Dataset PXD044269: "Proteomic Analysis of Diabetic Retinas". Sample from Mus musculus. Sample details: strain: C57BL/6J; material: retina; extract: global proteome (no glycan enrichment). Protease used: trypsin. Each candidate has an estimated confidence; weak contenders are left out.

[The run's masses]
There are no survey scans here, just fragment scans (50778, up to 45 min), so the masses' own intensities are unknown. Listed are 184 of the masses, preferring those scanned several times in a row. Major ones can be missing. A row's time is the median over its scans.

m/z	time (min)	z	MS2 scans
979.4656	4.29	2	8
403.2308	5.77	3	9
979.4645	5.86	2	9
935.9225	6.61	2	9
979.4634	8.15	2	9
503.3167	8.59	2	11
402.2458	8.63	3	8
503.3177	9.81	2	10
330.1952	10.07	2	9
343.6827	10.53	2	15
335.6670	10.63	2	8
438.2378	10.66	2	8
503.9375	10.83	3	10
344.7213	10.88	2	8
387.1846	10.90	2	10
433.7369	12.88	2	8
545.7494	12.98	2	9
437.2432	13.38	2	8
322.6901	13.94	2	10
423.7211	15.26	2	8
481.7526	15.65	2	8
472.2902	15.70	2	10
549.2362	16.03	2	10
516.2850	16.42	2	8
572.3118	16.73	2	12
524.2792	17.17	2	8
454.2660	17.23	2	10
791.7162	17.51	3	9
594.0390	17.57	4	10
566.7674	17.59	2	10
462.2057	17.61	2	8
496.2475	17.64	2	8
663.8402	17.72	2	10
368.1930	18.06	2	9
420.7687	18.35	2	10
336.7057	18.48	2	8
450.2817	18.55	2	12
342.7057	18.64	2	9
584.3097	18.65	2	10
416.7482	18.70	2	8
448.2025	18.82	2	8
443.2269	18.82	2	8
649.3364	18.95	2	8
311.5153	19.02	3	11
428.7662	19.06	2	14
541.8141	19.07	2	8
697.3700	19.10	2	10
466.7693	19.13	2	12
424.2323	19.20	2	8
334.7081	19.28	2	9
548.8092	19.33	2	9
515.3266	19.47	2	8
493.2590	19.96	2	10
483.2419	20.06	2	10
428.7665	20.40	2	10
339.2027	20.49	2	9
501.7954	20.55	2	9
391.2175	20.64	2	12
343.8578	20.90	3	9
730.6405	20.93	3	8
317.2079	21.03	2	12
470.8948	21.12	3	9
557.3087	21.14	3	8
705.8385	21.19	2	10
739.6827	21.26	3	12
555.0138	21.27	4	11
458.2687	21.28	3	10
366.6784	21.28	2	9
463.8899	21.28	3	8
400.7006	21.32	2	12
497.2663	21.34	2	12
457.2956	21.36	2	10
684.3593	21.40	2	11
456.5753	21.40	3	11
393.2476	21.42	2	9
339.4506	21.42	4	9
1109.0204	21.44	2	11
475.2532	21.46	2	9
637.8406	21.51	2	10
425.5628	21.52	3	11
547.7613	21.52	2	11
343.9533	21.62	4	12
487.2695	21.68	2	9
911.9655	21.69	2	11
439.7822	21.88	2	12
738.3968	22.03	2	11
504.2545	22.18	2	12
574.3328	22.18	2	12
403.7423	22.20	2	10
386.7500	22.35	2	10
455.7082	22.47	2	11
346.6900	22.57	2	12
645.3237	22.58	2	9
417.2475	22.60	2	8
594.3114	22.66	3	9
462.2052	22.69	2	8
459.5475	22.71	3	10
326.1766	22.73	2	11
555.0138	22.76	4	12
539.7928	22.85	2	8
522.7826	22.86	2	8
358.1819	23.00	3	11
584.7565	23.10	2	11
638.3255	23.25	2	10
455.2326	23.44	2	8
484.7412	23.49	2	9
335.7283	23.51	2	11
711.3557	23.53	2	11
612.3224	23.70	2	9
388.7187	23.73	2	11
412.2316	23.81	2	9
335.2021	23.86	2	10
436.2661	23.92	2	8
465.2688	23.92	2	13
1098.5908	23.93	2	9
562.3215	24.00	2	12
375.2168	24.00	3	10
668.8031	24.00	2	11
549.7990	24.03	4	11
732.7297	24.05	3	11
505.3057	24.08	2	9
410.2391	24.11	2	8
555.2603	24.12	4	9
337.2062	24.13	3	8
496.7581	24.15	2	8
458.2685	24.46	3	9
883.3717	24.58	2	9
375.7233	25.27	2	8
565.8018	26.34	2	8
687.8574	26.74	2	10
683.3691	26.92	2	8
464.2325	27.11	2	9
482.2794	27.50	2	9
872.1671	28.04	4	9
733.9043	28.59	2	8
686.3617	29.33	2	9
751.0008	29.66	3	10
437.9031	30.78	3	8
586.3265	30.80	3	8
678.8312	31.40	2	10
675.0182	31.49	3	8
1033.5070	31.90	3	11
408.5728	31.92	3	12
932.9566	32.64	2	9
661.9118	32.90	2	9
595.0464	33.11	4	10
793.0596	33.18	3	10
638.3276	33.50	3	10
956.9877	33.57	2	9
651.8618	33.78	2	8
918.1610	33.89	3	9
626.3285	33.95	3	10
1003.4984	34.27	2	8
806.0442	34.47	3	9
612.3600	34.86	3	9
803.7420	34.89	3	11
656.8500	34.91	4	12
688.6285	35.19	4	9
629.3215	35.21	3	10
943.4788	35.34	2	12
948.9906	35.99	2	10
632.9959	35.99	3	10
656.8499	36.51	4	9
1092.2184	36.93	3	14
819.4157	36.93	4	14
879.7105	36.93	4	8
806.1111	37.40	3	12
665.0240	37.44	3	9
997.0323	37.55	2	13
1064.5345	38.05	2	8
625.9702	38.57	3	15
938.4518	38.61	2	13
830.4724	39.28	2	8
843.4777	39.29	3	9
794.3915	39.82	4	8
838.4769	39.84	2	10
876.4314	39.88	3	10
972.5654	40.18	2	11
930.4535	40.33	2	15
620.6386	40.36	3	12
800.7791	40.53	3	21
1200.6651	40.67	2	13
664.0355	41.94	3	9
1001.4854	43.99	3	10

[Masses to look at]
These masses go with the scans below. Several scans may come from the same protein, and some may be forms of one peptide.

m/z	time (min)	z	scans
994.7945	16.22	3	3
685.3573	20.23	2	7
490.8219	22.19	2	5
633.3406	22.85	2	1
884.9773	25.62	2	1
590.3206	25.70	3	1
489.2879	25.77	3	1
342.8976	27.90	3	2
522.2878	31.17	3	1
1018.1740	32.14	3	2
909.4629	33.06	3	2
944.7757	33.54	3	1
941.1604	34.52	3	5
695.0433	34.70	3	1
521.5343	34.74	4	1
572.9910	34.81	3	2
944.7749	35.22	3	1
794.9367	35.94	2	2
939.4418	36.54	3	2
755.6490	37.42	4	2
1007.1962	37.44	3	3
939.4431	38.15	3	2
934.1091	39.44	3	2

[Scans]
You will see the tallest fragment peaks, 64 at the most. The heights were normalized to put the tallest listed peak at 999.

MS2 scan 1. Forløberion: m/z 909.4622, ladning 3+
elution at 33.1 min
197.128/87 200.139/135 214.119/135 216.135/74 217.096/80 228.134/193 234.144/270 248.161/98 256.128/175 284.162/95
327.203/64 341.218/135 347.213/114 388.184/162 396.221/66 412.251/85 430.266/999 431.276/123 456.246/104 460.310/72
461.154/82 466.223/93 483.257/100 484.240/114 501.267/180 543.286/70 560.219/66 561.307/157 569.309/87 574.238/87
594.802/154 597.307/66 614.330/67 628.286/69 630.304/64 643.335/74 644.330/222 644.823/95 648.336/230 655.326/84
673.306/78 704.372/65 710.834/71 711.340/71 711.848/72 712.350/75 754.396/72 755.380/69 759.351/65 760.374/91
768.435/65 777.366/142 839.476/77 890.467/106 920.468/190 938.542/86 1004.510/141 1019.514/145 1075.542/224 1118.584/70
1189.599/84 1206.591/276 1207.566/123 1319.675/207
Top hit: VPGLLHHLASM[Oxidation]DYSAVVSEEDLVTK
Certainty: fairly high, 90%
Source protein: Retinol-binding protein 3 (Rbp3, P49194)
Fragment matches:
  197.128 b2
  248.161 y2
  460.310 y4
  501.267 y9-H2O 2+
  644.330 b12 2+
  704.372 y6
  711.848 y13-NH3 2+
  712.350 y13-NH3 2+ isotope
  760.374 b14-H2O 2+
  920.468 y8
  938.542 b9
  1019.514 y9
  1118.584 y10

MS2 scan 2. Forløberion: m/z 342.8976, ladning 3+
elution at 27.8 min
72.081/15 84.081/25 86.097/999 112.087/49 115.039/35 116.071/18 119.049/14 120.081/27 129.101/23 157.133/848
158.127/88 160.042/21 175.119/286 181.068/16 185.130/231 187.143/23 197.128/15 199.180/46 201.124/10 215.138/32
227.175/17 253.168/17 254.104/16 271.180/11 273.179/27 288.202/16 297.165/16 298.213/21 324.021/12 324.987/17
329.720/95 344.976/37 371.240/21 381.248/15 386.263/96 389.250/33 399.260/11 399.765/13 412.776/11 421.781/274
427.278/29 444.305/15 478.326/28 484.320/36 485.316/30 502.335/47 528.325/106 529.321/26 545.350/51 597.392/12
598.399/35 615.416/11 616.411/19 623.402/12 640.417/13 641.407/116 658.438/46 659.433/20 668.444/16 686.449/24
Top hit: ALAILTLRR
Certainty: high, 99%
Source protein: Retinol-binding protein 3 (Rbp3, P49194)
Fragment matches:
  86.097 immonium L/I
  112.087 immonium R-NH3
  157.133 a2
  175.119 y1
  185.130 b2
  187.143 internal LT-CO
  197.128 internal LT-H2O
  199.180 internal IL-CO
  215.138 internal LT
  227.175 internal IL
  273.179 y4 2+
  298.213 internal LAI
  329.720 y5 2+
  371.240 internal TLR
  386.263 y6 2+
  399.260 internal AILT
  412.776 y7-H2O 2+
  421.781 y7 2+
  427.278 y3-NH3
  444.305 y3
  478.326 y8 2+
  484.320 internal LTLR
  528.325 y4-NH3
  545.350 y4
  640.417 y5-H2O
  641.407 y5-NH3
  658.438 y5

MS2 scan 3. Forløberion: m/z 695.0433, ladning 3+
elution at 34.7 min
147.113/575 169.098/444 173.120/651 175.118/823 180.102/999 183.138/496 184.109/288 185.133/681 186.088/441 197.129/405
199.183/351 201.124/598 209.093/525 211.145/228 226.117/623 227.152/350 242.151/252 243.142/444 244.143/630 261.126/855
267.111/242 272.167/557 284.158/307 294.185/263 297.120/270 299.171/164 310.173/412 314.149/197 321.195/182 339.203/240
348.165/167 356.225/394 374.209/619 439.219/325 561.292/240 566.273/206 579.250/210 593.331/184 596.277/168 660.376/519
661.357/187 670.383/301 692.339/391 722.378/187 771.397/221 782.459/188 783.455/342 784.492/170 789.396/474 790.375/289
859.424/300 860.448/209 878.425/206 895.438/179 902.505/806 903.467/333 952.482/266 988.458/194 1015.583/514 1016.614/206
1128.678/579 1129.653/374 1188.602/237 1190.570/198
Top hit: NKLQGQLLSIEHEVEAFK
Certainty: high, 99%
Source protein: Dynamin-3 (Dnm3, Q8BZ98)
Fragment matches:
  147.113 y1
  226.117 b2-NH3
  243.142 b2
  294.185 y2
  339.203 b3-NH3
  356.225 b3
  593.331 y5
  722.378 y6
  782.459 b7
  859.424 y7
  988.458 y8
  1188.602 y10

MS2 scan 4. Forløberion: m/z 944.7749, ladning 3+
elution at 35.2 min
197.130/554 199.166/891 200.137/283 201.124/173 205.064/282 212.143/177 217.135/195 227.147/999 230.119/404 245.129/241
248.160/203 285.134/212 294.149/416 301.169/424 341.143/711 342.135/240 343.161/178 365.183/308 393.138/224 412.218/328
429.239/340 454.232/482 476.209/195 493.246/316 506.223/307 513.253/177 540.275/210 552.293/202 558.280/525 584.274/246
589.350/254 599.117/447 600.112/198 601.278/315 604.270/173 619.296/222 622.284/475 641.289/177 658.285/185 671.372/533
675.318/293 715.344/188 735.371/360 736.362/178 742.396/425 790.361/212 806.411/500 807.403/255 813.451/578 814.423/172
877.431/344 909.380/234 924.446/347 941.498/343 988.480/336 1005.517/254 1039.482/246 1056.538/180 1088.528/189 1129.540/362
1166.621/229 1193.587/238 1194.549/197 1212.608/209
Top hit: ILLDNYC[Carbamidomethyl]FPENLM[Oxidation]GMQAAIEQAM[Oxidation]K
Certainty: fairly high, 85%
Not ruled out: ILLDNYC[Carbamidomethyl]FPENLMGM[Oxidation]QAAIEQAM[Oxidation]K - very low, 5%
Too few site-determining ions to place the modification firmly.
Source protein: Retinol-binding protein 3 (Rbp3, P49194)
Fragment matches, taking the likeliest candidate:
  294.149 y2
  343.161 internal LDN
  365.183 y3
  393.138 internal DNY
  454.232 internal PENL
  476.209 y4-NH3
  493.246 y4
  506.223 internal LDNY
  552.293 b5-NH3
  604.270 y5-H2O
  622.284 y5
  658.285 internal PENLM[Oxidation]G
  671.372 y6-CH4SO
  735.371 y6
  806.411 y7
  813.451 y8-CH4SO
  877.431 y8
  988.480 y9-NH3
  1005.517 y9
  1039.482 b8
  1193.587 y11

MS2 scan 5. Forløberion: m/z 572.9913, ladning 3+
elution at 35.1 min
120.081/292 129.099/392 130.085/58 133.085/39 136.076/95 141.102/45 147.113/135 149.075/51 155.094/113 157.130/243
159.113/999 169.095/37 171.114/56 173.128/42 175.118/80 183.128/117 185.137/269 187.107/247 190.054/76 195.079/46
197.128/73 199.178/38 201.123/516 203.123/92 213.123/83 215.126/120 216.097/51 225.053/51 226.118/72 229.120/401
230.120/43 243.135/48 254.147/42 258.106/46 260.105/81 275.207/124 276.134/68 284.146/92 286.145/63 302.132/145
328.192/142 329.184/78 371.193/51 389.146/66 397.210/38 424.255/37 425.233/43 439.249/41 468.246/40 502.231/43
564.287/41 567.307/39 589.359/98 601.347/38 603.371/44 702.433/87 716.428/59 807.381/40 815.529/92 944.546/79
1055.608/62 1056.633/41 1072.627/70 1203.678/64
Top hit: SVDLVMQELINTVKK
Certainty: high, 99%
Source protein: Dynamin-3 (Dnm3, Q8BZ98)
Fragment matches:
  130.085 y1-NH3
  147.113 y1
  159.113 a2
  169.095 b2-H2O
  187.107 b2
  275.207 y2
  302.132 b3
  371.193 internal QEL
  389.146 internal MQE
  397.210 b4-H2O
  502.231 internal MQEL
  567.307 precursor-NH3 3+
  589.359 y5
  815.529 y7
  1055.608 y9-NH3
  1072.627 y9
  1203.678 y10

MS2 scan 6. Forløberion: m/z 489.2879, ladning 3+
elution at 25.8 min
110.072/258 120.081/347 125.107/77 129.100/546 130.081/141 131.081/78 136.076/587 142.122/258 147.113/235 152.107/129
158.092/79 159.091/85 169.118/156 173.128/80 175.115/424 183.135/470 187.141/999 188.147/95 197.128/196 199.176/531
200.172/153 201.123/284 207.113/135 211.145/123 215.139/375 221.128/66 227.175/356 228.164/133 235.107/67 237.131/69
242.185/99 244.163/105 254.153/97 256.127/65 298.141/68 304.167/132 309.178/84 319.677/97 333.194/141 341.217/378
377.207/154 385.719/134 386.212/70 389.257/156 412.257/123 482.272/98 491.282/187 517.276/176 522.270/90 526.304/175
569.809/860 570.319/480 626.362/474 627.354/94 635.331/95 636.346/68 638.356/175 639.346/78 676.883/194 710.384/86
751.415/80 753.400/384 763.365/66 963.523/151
Top hit: LTISAPLPRPTSGR
Certainty: high, 99%
Source protein: Dynamin-3 (Dnm3, Q8BZ98)
Fragment matches:
  158.092 y1-NH3
  175.115 y1
  187.141 a2
  188.147 a2 isotope
  197.128 b2-H2O
  215.139 b2
  256.127 internal SAP
  377.207 y7-NH3 2+
  385.719 y7 2+
  482.272 y9-NH3 2+
  517.276 y5
  526.304 y10 2+
  569.809 y11 2+
  626.362 y12 2+
  676.883 y13 2+
  753.400 y7-NH3
  963.523 y9-NH3

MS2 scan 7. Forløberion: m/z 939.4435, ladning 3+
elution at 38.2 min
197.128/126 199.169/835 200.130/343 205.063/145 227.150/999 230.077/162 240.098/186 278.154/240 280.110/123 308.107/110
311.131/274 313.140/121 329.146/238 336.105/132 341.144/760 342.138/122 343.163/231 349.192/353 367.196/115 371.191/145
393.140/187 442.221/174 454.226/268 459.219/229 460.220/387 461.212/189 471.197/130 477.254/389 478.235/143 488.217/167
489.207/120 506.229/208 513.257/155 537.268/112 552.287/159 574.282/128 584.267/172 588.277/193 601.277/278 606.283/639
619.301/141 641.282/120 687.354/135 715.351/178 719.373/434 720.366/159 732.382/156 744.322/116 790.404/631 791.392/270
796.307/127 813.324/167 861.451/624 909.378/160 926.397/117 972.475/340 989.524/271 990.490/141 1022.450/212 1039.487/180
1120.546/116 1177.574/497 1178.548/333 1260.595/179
Against scan 4, this peptide measures about 15.99 Da lighter. Recurring here: scan 4's b8. Shifted by that mass: scan 4's y2 to 278.154, y3 to 349.192, y4 to 477.254, y5 to 606.283, y6 to 719.373.
Top hit: ILLDNYC[Carbamidomethyl]FPENLM[Oxidation]GMQAAIEQAMK
Certainty: high, 99%
Source protein: Retinol-binding protein 3 (Rbp3, P49194)
Fragment matches:
  278.154 y2
  329.146 internal EQA
  336.105 internal M[Oxidation]GM
  341.144 internal PEN
  343.163 internal LDN
  349.192 y3
  371.191 internal IEQ
  393.140 internal DNY
  454.226 internal PENL
  460.220 y4-NH3
  477.254 y4
  488.217 internal FPEN
  588.277 y5-H2O
  606.283 y5
  719.373 y6
  732.382 b6
  790.404 y7
  861.451 y8
  972.475 y9-NH3
  989.524 y9
  1022.450 b8-NH3
  1039.487 b8
  1120.546 y10
  1177.574 y11

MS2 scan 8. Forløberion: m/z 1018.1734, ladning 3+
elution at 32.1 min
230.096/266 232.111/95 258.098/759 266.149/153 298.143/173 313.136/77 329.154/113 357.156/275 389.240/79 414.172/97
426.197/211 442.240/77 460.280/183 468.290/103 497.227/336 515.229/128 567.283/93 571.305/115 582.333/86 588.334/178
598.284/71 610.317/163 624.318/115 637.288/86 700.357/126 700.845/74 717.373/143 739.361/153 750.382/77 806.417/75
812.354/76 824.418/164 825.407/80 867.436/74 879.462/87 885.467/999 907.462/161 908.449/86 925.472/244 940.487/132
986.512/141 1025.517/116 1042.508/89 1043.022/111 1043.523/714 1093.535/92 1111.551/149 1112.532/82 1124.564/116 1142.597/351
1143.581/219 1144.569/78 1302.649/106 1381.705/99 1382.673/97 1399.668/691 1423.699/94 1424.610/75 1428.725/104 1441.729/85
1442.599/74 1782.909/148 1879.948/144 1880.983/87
Top hit: SLGPLGGGGQTWEGSGVLPC[Carbamidomethyl]VGTPAEQALEK
Certainty: high, 99%
Source protein: Retinol-binding protein 3 (Rbp3, P49194)
Fragment matches:
  357.156 internal PC[Carbamidomethyl]V
  389.240 y3
  426.197 internal PAEQ
  460.280 y4
  468.290 b5
  515.229 internal PC[Carbamidomethyl]VGT
  571.305 y5-NH3
  582.333 b7
  588.334 y5
  610.317 internal PAEQAL
  700.357 y13 2+
  717.373 y6
  806.417 y15 2+
  824.418 b10
  885.467 y8
  907.462 b11-H2O
  908.449 b11-NH3
  925.472 b11
  986.512 y9
  1025.517 y10-H2O
  1043.523 y10
  1093.535 b12-H2O
  1111.551 b12
  1142.597 y11
  1302.649 y12
  1381.705 y13-H2O
  1382.673 y13-NH3
  1399.668 y13

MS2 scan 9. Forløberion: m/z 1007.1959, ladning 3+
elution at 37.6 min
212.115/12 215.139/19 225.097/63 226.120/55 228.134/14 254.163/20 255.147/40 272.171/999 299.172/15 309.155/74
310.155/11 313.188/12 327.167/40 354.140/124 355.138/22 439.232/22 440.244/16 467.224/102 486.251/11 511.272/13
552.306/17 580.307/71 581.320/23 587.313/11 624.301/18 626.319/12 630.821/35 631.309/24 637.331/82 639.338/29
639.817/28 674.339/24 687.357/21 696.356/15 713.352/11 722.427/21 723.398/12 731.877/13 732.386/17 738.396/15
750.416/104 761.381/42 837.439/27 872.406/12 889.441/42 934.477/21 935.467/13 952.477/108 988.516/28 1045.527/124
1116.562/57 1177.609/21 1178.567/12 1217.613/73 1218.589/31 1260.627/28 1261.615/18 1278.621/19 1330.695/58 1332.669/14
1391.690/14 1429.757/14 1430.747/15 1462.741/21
Top hit: SHEILGISDPQTLAQVLTAGVQSSLSDPR
Certainty: high, 99%
Source protein: Retinol-binding protein 3 (Rbp3, P49194)
Fragment matches:
  215.139 internal TL
  225.097 b2
  226.120 internal PQ
  228.134 internal QV
  254.163 y2-H2O
  255.147 y2-NH3
  272.171 y2
  299.172 internal AQV
  309.155 internal PQT-H2O
  313.188 internal LAQ
  327.167 internal PQT
  354.140 b3
  439.232 a4
  467.224 b4
  486.251 y9-NH3 2+
  580.307 b5
  587.313 y5
  630.821 b12-H2O 2+
  631.309 b12-NH3 2+
  637.331 b6
  639.817 b12 2+
  674.339 y6
  687.357 b13-H2O 2+
  696.356 b13 2+
  731.877 b14 2+
  750.416 b7
  761.381 y7
  837.439 b8
  872.406 y8-NH3
  889.441 y8
  934.477 b9-H2O
  952.477 b9
  988.516 y9
  1045.527 y10
  1116.562 y11
  1217.613 y12
  1260.627 b12-H2O
  1261.615 b12-NH3
  1278.621 b12
  1330.695 y13
  1391.690 b13
  1429.757 y14
  1462.741 b14

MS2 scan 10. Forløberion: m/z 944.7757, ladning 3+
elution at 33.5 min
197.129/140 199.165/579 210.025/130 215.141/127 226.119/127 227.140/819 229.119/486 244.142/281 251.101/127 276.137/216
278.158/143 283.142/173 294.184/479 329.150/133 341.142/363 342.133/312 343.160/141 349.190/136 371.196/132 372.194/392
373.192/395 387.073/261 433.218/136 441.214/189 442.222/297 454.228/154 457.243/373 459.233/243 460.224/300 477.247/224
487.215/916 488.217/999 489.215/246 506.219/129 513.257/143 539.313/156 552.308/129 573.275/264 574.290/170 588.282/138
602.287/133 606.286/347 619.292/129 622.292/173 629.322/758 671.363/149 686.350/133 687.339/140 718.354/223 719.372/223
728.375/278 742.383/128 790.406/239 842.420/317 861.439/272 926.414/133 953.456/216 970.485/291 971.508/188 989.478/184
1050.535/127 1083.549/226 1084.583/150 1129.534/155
Relative to scan 7, this peptide measures about 16.00 Da heavier. Recurring here: scan 7's y2, y3, y4, y5, y6, y7 and y8.
Top hit: ILLDNYC[Carbamidomethyl]FPENLM[Oxidation]GM[Oxidation]QAAIEQAMK
Certainty: fairly high, 90%
Source protein: Retinol-binding protein 3 (Rbp3, P49194)
Fragment matches:
  278.158 y2
  349.190 y3
  459.233 y4-H2O
  460.224 y4-NH3
  477.247 y4
  552.308 b5-NH3
  588.282 y5-H2O
  606.286 y5
  719.372 y6
  790.406 y7
  861.439 y8
  971.508 y9-H2O

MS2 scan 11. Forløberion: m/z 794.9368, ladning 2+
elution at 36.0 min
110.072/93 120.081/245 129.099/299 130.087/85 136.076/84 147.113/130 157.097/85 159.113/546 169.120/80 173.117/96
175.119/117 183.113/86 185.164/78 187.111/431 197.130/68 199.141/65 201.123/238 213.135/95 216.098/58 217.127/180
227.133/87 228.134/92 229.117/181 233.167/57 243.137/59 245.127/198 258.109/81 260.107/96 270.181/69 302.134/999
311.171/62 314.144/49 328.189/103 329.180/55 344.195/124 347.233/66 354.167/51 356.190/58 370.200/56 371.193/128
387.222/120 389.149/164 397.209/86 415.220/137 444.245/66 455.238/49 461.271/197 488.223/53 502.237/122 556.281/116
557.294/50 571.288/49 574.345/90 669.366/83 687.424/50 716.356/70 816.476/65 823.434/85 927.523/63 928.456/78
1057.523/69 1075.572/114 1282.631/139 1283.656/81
Relative to scan 5, this peptide measures about 128.09 Da lighter. Recurring here: scan 5's b2, b3 and y1. Shifted by that mass: that scan's y5 to 461.271 (y4 here), y10 to 1075.572 (y9 here).
Top hit: SVDLVMQELINTVK
Certainty: high, 99%
Source protein: Dynamin-3 (Dnm3, Q8BZ98)
Fragment matches:
  130.087 y1-NH3
  147.113 y1
  159.113 a2
  187.111 b2
  302.134 b3
  311.171 internal INT-H2O
  329.180 internal INT
  347.233 y3
  371.193 internal QEL
  387.222 a4
  389.149 internal MQE
  397.209 b4-H2O
  415.220 b4
  444.245 y4-NH3
  461.271 y4
  574.345 y5
  816.476 y7
  927.523 y8-NH3
  1075.572 y9

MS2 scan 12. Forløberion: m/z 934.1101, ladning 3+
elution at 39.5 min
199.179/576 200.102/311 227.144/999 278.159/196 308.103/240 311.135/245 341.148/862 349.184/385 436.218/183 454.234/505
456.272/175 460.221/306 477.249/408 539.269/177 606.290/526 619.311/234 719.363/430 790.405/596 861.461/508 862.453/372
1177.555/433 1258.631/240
Relative to scan 7, this peptide measures about 16.00 Da lighter. Recurring here: that scan's y2, y3, y4, y5, y6, y7, y8 and y11.
Top hit: ILLDNYC[Carbamidomethyl]FPENLMGMQAAIEQAMK
Certainty: fairly high, 90%
Source protein: Retinol-binding protein 3 (Rbp3, P49194)
Fragment matches:
  199.179 a2
  200.102 internal QA
  278.159 y2
  308.103 internal C[Carbamidomethyl]F
  349.184 y3
  460.221 y4-NH3
  477.249 y4
  606.290 y5
  719.363 y6
  790.405 y7
  861.461 y8
  1177.555 y11

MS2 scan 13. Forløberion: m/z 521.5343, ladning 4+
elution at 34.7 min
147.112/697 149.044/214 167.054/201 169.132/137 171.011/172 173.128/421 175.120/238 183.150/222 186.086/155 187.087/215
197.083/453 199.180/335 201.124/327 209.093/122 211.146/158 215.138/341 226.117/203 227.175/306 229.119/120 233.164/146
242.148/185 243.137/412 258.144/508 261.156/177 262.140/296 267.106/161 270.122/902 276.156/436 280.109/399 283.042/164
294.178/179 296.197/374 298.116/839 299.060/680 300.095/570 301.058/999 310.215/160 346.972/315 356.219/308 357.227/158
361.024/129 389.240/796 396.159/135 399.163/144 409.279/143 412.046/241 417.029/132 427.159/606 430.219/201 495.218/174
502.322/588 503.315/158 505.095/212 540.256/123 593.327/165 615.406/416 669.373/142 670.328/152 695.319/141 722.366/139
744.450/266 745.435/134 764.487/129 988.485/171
Same neutral mass as scan 3, in a different charge state and at about the same time. Shared peaks include that scan's y1, y2, y5 and y6.
Top hit: NKLQGQLLSIEHEVEAFK
Certainty: fairly high, 90%
Source protein: Dynamin-3 (Dnm3, Q8BZ98)
Fragment matches:
  147.112 y1
  226.117 b2-NH3
  294.178 y2
  430.219 y7 2+
  593.327 y5
  669.373 b6
  722.366 y6
  988.485 y8

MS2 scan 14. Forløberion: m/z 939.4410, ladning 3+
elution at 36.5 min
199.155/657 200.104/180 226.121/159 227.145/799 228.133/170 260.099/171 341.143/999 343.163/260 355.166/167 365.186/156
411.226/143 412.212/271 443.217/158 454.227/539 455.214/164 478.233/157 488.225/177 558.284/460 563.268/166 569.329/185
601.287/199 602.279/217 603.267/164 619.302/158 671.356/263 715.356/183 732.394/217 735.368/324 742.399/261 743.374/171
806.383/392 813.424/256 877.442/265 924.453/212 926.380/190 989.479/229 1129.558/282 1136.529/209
Against scan 4, this peptide measures about 16.00 Da lighter. Recurring here: that scan's y3, y6 and y8.
Top hit: ILLDNYC[Carbamidomethyl]FPENLMGMQAAIEQAM[Oxidation]K
Certainty: fairly high, 90%
Source protein: Retinol-binding protein 3 (Rbp3, P49194)
Fragment matches:
  365.186 y3
  558.284 y5-CH4SO
  569.329 b5
  715.356 b6-NH3
  732.394 b6
  735.368 y6
  877.442 y8
  1129.558 y11-CH4SO
  1136.529 b9

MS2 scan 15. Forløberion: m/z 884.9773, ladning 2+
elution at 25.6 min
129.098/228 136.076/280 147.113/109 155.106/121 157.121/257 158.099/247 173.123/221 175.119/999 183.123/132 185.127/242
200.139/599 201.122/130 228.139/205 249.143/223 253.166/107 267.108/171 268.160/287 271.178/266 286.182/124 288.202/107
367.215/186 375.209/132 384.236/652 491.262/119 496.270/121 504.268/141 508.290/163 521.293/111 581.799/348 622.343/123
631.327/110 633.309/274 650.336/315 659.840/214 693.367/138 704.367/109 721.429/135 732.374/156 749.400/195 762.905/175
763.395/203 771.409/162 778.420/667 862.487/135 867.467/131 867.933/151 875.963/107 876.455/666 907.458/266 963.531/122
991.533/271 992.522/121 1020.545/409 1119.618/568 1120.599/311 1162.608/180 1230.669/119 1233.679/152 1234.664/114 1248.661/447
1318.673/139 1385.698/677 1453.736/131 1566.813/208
Top hit: NIRHEVLEGNVGYLR
Certainty: high, 99%
Source protein: Retinol-binding protein 3 (Rbp3, P49194)
Fragment matches:
  136.076 immonium Y
  175.119 y1
  200.139 a2
  267.108 internal HE
  271.178 y2-NH3
  288.202 y2
  367.215 b3-NH3
  384.236 b3
  491.262 y4-NH3
  496.270 b8 2+
  504.268 b4-NH3
  508.290 y4
  521.293 b4
  581.799 b10 2+
  622.343 b11-H2O 2+
  631.327 b11 2+
  633.309 b5-NH3
  650.336 b5
  659.840 b12 2+
  693.367 y12 2+
  704.367 y6-NH3
  732.374 b6-NH3
  749.400 b6
  762.905 y13-NH3 2+
  771.409 y13 2+
  778.420 y7
  862.487 b7
  875.963 precursor-H2O 2+
  876.455 precursor-NH3 2+
  907.458 y8
  963.531 a8
  991.533 b8
  1020.545 y9
  1119.618 y10
  1162.608 b10
  1230.669 y11-H2O
  1248.661 y11
  1318.673 b12
  1385.698 y12

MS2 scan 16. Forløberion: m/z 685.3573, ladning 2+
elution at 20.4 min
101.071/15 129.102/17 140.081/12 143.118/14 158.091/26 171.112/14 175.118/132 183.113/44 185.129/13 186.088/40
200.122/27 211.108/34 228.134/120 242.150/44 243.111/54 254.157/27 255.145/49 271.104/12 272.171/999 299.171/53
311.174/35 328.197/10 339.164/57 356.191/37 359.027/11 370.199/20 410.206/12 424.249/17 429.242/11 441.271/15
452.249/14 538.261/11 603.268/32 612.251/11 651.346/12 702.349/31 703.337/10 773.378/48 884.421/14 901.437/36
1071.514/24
Top hit: LNAGLQAVSEDPR
Certainty: high, 99%
Source protein: Retinol-binding protein 3 (Rbp3, P49194)
Fragment matches:
  101.071 immonium Q
  143.118 internal GL-CO
  158.091 y1-NH3
  171.112 internal GL
  175.118 y1
  186.088 internal NA
  211.108 b2-NH3
  228.134 b2
  242.150 internal LQ
  243.111 internal NAG
  255.145 y2-NH3
  272.171 y2
  299.171 b3
  328.197 a4
  339.164 b4-NH3
  356.191 b4
  452.249 b5-NH3
  603.268 y5
  651.346 b7-NH3
  773.378 y7
  901.437 y8

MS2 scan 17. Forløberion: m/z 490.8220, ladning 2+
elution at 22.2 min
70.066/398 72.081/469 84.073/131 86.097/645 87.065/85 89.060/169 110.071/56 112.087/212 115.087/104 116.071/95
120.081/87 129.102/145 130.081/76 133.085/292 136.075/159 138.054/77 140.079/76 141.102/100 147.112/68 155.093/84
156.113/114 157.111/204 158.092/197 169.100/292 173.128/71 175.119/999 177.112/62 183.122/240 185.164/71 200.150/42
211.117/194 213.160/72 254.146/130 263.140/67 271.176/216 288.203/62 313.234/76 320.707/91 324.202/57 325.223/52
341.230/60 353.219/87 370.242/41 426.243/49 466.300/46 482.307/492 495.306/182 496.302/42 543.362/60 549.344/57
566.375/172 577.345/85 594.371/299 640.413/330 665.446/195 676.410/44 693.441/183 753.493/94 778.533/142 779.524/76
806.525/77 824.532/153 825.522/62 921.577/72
Top hit: RALPGVVLR
Certainty: high, 99%
Source protein: Retinol-binding protein 3 (Rbp3, P49194)
Fragment matches:
  70.066 immonium P
  72.081 immonium V
  86.097 immonium L/I
  112.087 immonium R-NH3
  158.092 y1-NH3
  175.119 y1
  185.164 internal VL-CO
  200.150 a2
  211.117 b2-NH3
  213.160 internal VL
  271.176 y2-NH3
  288.203 y2
  313.234 a3
  320.707 y6 2+
  324.202 b3-NH3
  341.230 b3
  353.219 internal PGVV
  370.242 y3-NH3
  466.300 internal PGVVL
  482.307 precursor-NH3 2+
  495.306 b5
  543.362 y5
  566.375 a6
  577.345 b6-NH3
  594.371 b6
  640.413 y6
  665.446 a7
  676.410 b7-NH3
  693.441 b7
  753.493 y7
  778.533 a8
  806.525 b8
  824.532 y8

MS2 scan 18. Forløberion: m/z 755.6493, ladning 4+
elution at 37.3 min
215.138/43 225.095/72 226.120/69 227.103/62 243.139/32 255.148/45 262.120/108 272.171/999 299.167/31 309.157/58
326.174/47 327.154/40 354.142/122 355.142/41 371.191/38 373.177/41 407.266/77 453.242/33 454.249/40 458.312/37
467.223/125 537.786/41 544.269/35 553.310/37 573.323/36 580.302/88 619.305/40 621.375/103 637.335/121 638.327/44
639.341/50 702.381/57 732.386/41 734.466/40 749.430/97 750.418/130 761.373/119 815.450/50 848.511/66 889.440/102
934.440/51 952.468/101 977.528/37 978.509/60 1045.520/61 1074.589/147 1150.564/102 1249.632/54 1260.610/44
The same neutral mass as scan 9, at another charge and at about the same time. The peaks in common include that scan's b5, b6, b7, b9, y2, y7, y8 and y10.
Top hit: SHEILGISDPQTLAQVLTAGVQSSLSDPR
Certainty: fairly high, 90%
Source protein: Retinol-binding protein 3 (Rbp3, P49194)
Fragment matches:
  215.138 internal TL
  225.095 b2
  226.120 internal PQ
  255.148 y2-NH3
  272.171 y2
  354.142 b3
  467.223 b4
  580.302 b5
  637.335 b6
  639.341 internal PQTLAQ
  750.418 b7
  761.373 y7
  889.440 y8
  952.468 b9
  977.528 y19-NH3 2+
  1045.520 y10
  1260.610 b12-H2O

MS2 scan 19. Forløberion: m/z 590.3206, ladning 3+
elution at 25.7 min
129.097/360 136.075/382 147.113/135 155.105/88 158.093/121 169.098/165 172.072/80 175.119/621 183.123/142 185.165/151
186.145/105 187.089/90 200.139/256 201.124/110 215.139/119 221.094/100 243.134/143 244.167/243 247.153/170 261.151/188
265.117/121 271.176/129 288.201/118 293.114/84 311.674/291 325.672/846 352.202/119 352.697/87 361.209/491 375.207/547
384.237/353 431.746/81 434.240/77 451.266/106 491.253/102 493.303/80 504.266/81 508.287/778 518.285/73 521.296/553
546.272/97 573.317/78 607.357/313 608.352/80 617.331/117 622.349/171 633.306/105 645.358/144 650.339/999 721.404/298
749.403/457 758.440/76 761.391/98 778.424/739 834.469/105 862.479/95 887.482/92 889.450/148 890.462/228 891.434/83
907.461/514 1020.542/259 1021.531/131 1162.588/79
Same neutral mass as scan 15, in a different charge state and at about the same time. Recurring here: scan 15's b7, b10, y1, y2, y4, y7, y8 and y9.
Top hit: NIRHEVLEGNVGYLR
Certainty: high, 99%
Source protein: Retinol-binding protein 3 (Rbp3, P49194)
Fragment matches:
  136.075 immonium Y
  158.093 y1-NH3
  172.072 internal GN
  175.119 y1
  200.139 a2
  215.139 internal LE-CO
  221.094 internal GY
  243.134 internal LE
  261.151 b4 2+
  271.176 y2-NH3
  288.201 y2
  325.672 b5 2+
  361.209 y6 2+
  375.207 b6 2+
  384.237 b3
  431.746 b7 2+
  434.240 y3-NH3
  451.266 y3
  491.253 y4-NH3
  504.266 b4-NH3
  508.287 y4
  521.296 b4
  607.357 y5
  633.306 b5-NH3
  650.339 b5
  721.404 y6
  749.403 b6
  761.391 y7-NH3
  778.424 y7
  862.479 b7
  889.450 y8-H2O
  907.461 y8
  1020.542 y9
  1162.588 b10

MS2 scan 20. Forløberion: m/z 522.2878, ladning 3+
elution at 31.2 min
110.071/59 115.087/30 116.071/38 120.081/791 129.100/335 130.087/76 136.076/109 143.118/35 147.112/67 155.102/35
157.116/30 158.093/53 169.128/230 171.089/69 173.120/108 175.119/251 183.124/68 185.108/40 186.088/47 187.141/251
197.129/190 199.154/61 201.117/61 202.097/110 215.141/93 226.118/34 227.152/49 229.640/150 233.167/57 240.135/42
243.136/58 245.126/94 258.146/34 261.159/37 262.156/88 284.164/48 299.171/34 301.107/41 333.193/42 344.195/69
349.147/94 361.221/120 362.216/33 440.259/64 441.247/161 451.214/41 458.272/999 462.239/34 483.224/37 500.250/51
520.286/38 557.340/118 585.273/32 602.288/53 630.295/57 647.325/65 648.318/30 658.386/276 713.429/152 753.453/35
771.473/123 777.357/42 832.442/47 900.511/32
Top hit: IGQSNFFLTVPVSR
Certainty: high, 99%
Source protein: Retinol-binding protein 3 (Rbp3, P49194)
Fragment matches:
  120.081 immonium F
  143.118 a2
  158.093 y1-NH3
  175.119 y1
  186.088 internal GQ
  197.129 internal VP
  215.141 internal LT
  229.640 y4 2+
  233.167 internal FL-CO
  245.126 y2-NH3
  261.159 internal FL
  262.156 y2
  299.171 b3
  344.195 y3-NH3
  361.221 y3
  440.259 y4-H2O
  441.247 y4-NH3
  458.272 y4
  483.224 b5-NH3
  500.250 b5
  557.340 y5
  630.295 b6-NH3
  647.325 b6
  658.386 y6
  753.453 y7-H2O
  771.473 y7
  777.357 b7-NH3

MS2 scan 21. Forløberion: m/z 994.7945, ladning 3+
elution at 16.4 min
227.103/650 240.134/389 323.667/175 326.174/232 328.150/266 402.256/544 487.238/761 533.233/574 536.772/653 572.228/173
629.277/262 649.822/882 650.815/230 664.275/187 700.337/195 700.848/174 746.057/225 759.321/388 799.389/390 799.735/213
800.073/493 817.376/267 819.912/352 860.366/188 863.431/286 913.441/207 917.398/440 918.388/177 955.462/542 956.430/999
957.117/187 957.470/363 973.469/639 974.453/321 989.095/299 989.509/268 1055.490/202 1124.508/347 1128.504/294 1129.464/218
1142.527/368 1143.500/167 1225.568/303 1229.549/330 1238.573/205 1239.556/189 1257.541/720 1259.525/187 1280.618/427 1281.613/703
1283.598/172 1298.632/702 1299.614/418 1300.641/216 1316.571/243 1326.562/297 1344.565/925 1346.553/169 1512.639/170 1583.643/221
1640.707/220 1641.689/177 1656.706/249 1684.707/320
Top hit: DSSSRPETGPNESPAATPEVPTEEDARR
Certainty: high, 99%
Source protein: Retinol-binding protein 3 (Rbp3, P49194)
Fragment matches:
  227.103 internal PE
  240.134 internal PAA
  323.667 y5 2+
  326.174 internal PEV
  328.150 internal PET
  402.256 y3
  487.238 y8 2+
  533.233 b5
  536.772 y9 2+
  629.277 b12 2+
  649.822 y11 2+
  664.275 b13-NH3 2+
  700.337 y12 2+
  759.321 b7
  819.912 y15 2+
  860.366 b8
  863.431 y16 2+
  917.398 b9
  955.462 y8-H2O
  956.430 y8-NH3
  973.469 y8
  1128.504 b11
  1225.568 y23 2+
  1257.541 b12
  1280.618 y11-H2O
  1281.613 y11-NH3
  1298.632 y11
  1316.571 a13
  1326.562 b26 2+
  1344.565 b13
  1512.639 b15

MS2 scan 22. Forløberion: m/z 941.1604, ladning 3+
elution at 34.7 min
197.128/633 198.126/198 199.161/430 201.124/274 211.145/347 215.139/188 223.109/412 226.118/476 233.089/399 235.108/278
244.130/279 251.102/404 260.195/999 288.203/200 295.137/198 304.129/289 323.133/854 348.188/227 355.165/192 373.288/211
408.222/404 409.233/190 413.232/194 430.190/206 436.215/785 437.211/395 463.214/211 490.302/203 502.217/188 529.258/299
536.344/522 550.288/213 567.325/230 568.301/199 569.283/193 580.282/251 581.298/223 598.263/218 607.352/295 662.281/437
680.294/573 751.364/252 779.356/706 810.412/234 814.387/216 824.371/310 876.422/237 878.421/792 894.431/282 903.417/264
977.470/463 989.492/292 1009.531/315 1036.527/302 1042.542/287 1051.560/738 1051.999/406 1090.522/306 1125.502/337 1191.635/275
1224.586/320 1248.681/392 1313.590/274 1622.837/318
Top hit: YSADKDVVVLTSGHTGGVAEDIAYILK
Certainty: fairly high, 90%
Source protein: Retinol-binding protein 3 (Rbp3, P49194)
Fragment matches:
  223.109 a2
  233.089 b2-H2O
  251.102 b2
  260.195 y2
  304.129 b3-H2O
  373.288 y3
  430.190 internal ADKD
  536.344 y4
  662.281 b6-H2O
  680.294 b6
  751.364 a7
  779.356 b7
  878.421 b8
  1191.635 b11
  1248.681 y12

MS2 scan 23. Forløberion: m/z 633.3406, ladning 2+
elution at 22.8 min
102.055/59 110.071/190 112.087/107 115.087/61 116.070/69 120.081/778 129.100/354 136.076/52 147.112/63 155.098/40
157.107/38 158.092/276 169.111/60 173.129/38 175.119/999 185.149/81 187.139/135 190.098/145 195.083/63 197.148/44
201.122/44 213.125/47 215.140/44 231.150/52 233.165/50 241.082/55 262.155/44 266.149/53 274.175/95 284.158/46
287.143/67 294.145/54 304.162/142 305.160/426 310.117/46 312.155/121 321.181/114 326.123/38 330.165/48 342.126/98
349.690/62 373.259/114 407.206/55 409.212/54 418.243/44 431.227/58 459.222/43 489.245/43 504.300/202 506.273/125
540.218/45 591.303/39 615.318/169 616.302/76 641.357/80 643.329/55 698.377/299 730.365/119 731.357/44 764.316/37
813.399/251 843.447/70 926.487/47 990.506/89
Top hit: KFFLSHPAYR
Certainty: high, 99%
Source protein: Dynamin-3 (Dnm3, Q8BZ98) (or a close relative)
Fragment matches:
  110.071 immonium H
  112.087 immonium R-NH3
  120.081 immonium F
  136.076 immonium Y
  157.107 y1-H2O
  158.092 y1-NH3
  175.119 y1
  409.212 y3
  489.245 y4-NH3
  506.273 y4
  643.329 y5
  730.365 y6
  843.447 y7
  990.506 y8

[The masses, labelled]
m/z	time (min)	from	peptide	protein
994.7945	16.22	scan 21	DSSSRPETGPNESPAATPEVPTEEDARR	Rbp3
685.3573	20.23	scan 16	LNAGLQAVSEDPR	Rbp3
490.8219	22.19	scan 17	RALPGVVLR	Rbp3
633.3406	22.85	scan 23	KFFLSHPAYR	Dnm3 (or a close relative)
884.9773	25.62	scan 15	NIRHEVLEGNVGYLR	Rbp3
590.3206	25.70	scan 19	NIRHEVLEGNVGYLR	Rbp3
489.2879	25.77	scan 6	LTISAPLPRPTSGR	Dnm3
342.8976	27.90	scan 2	ALAILTLRR	Rbp3
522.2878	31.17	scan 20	IGQSNFFLTVPVSR	Rbp3
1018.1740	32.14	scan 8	SLGPLGGGGQTWEGSGVLPC[Carbamidomethyl]VGTPAEQALEK	Rbp3
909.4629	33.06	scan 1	VPGLLHHLASM[Oxidation]DYSAVVSEEDLVTK	Rbp3
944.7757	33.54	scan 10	ILLDNYC[Carbamidomethyl]FPENLM[Oxidation]GM[Oxidation]QAAIEQAMK	Rbp3
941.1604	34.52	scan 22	YSADKDVVVLTSGHTGGVAEDIAYILK	Rbp3
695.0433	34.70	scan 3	NKLQGQLLSIEHEVEAFK	Dnm3
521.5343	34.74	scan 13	NKLQGQLLSIEHEVEAFK	Dnm3
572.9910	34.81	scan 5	SVDLVMQELINTVKK	Dnm3
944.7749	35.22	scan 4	ILLDNYC[Carbamidomethyl]FPENLM[Oxidation]GMQAAIEQAM[Oxidation]K (site uncertain)	Rbp3
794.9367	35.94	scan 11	SVDLVMQELINTVK	Dnm3
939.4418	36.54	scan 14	ILLDNYC[Carbamidomethyl]FPENLMGMQAAIEQAM[Oxidation]K	Rbp3
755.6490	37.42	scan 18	SHEILGISDPQTLAQVLTAGVQSSLSDPR	Rbp3
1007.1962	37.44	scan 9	SHEILGISDPQTLAQVLTAGVQSSLSDPR	Rbp3
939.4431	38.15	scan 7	ILLDNYC[Carbamidomethyl]FPENLM[Oxidation]GMQAAIEQAMK	Rbp3
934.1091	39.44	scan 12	ILLDNYC[Carbamidomethyl]FPENLMGMQAAIEQAMK	Rbp3

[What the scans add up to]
- Scans 1, 2, 4, 7, 8, 9, 10, 12, 14, 15, 16, 17, 18, 19, 20, 21 and 22: 11 peptides of Retinol-binding protein 3 (Rbp3, P49194). These scans cover residues 34-86, 120-134, 221-247, 271-332, 347-384 and 394-421 of its 1234 residues.
- Scans 3, 5, 6, 11, 13 and 23: 5 peptides of Dynamin-3 (Dnm3, Q8BZ98). These scans cover residues 257-266, 298-315, 427-441 and 774-787 of its 863 residues. 1 of the peptides could also come from a close relative.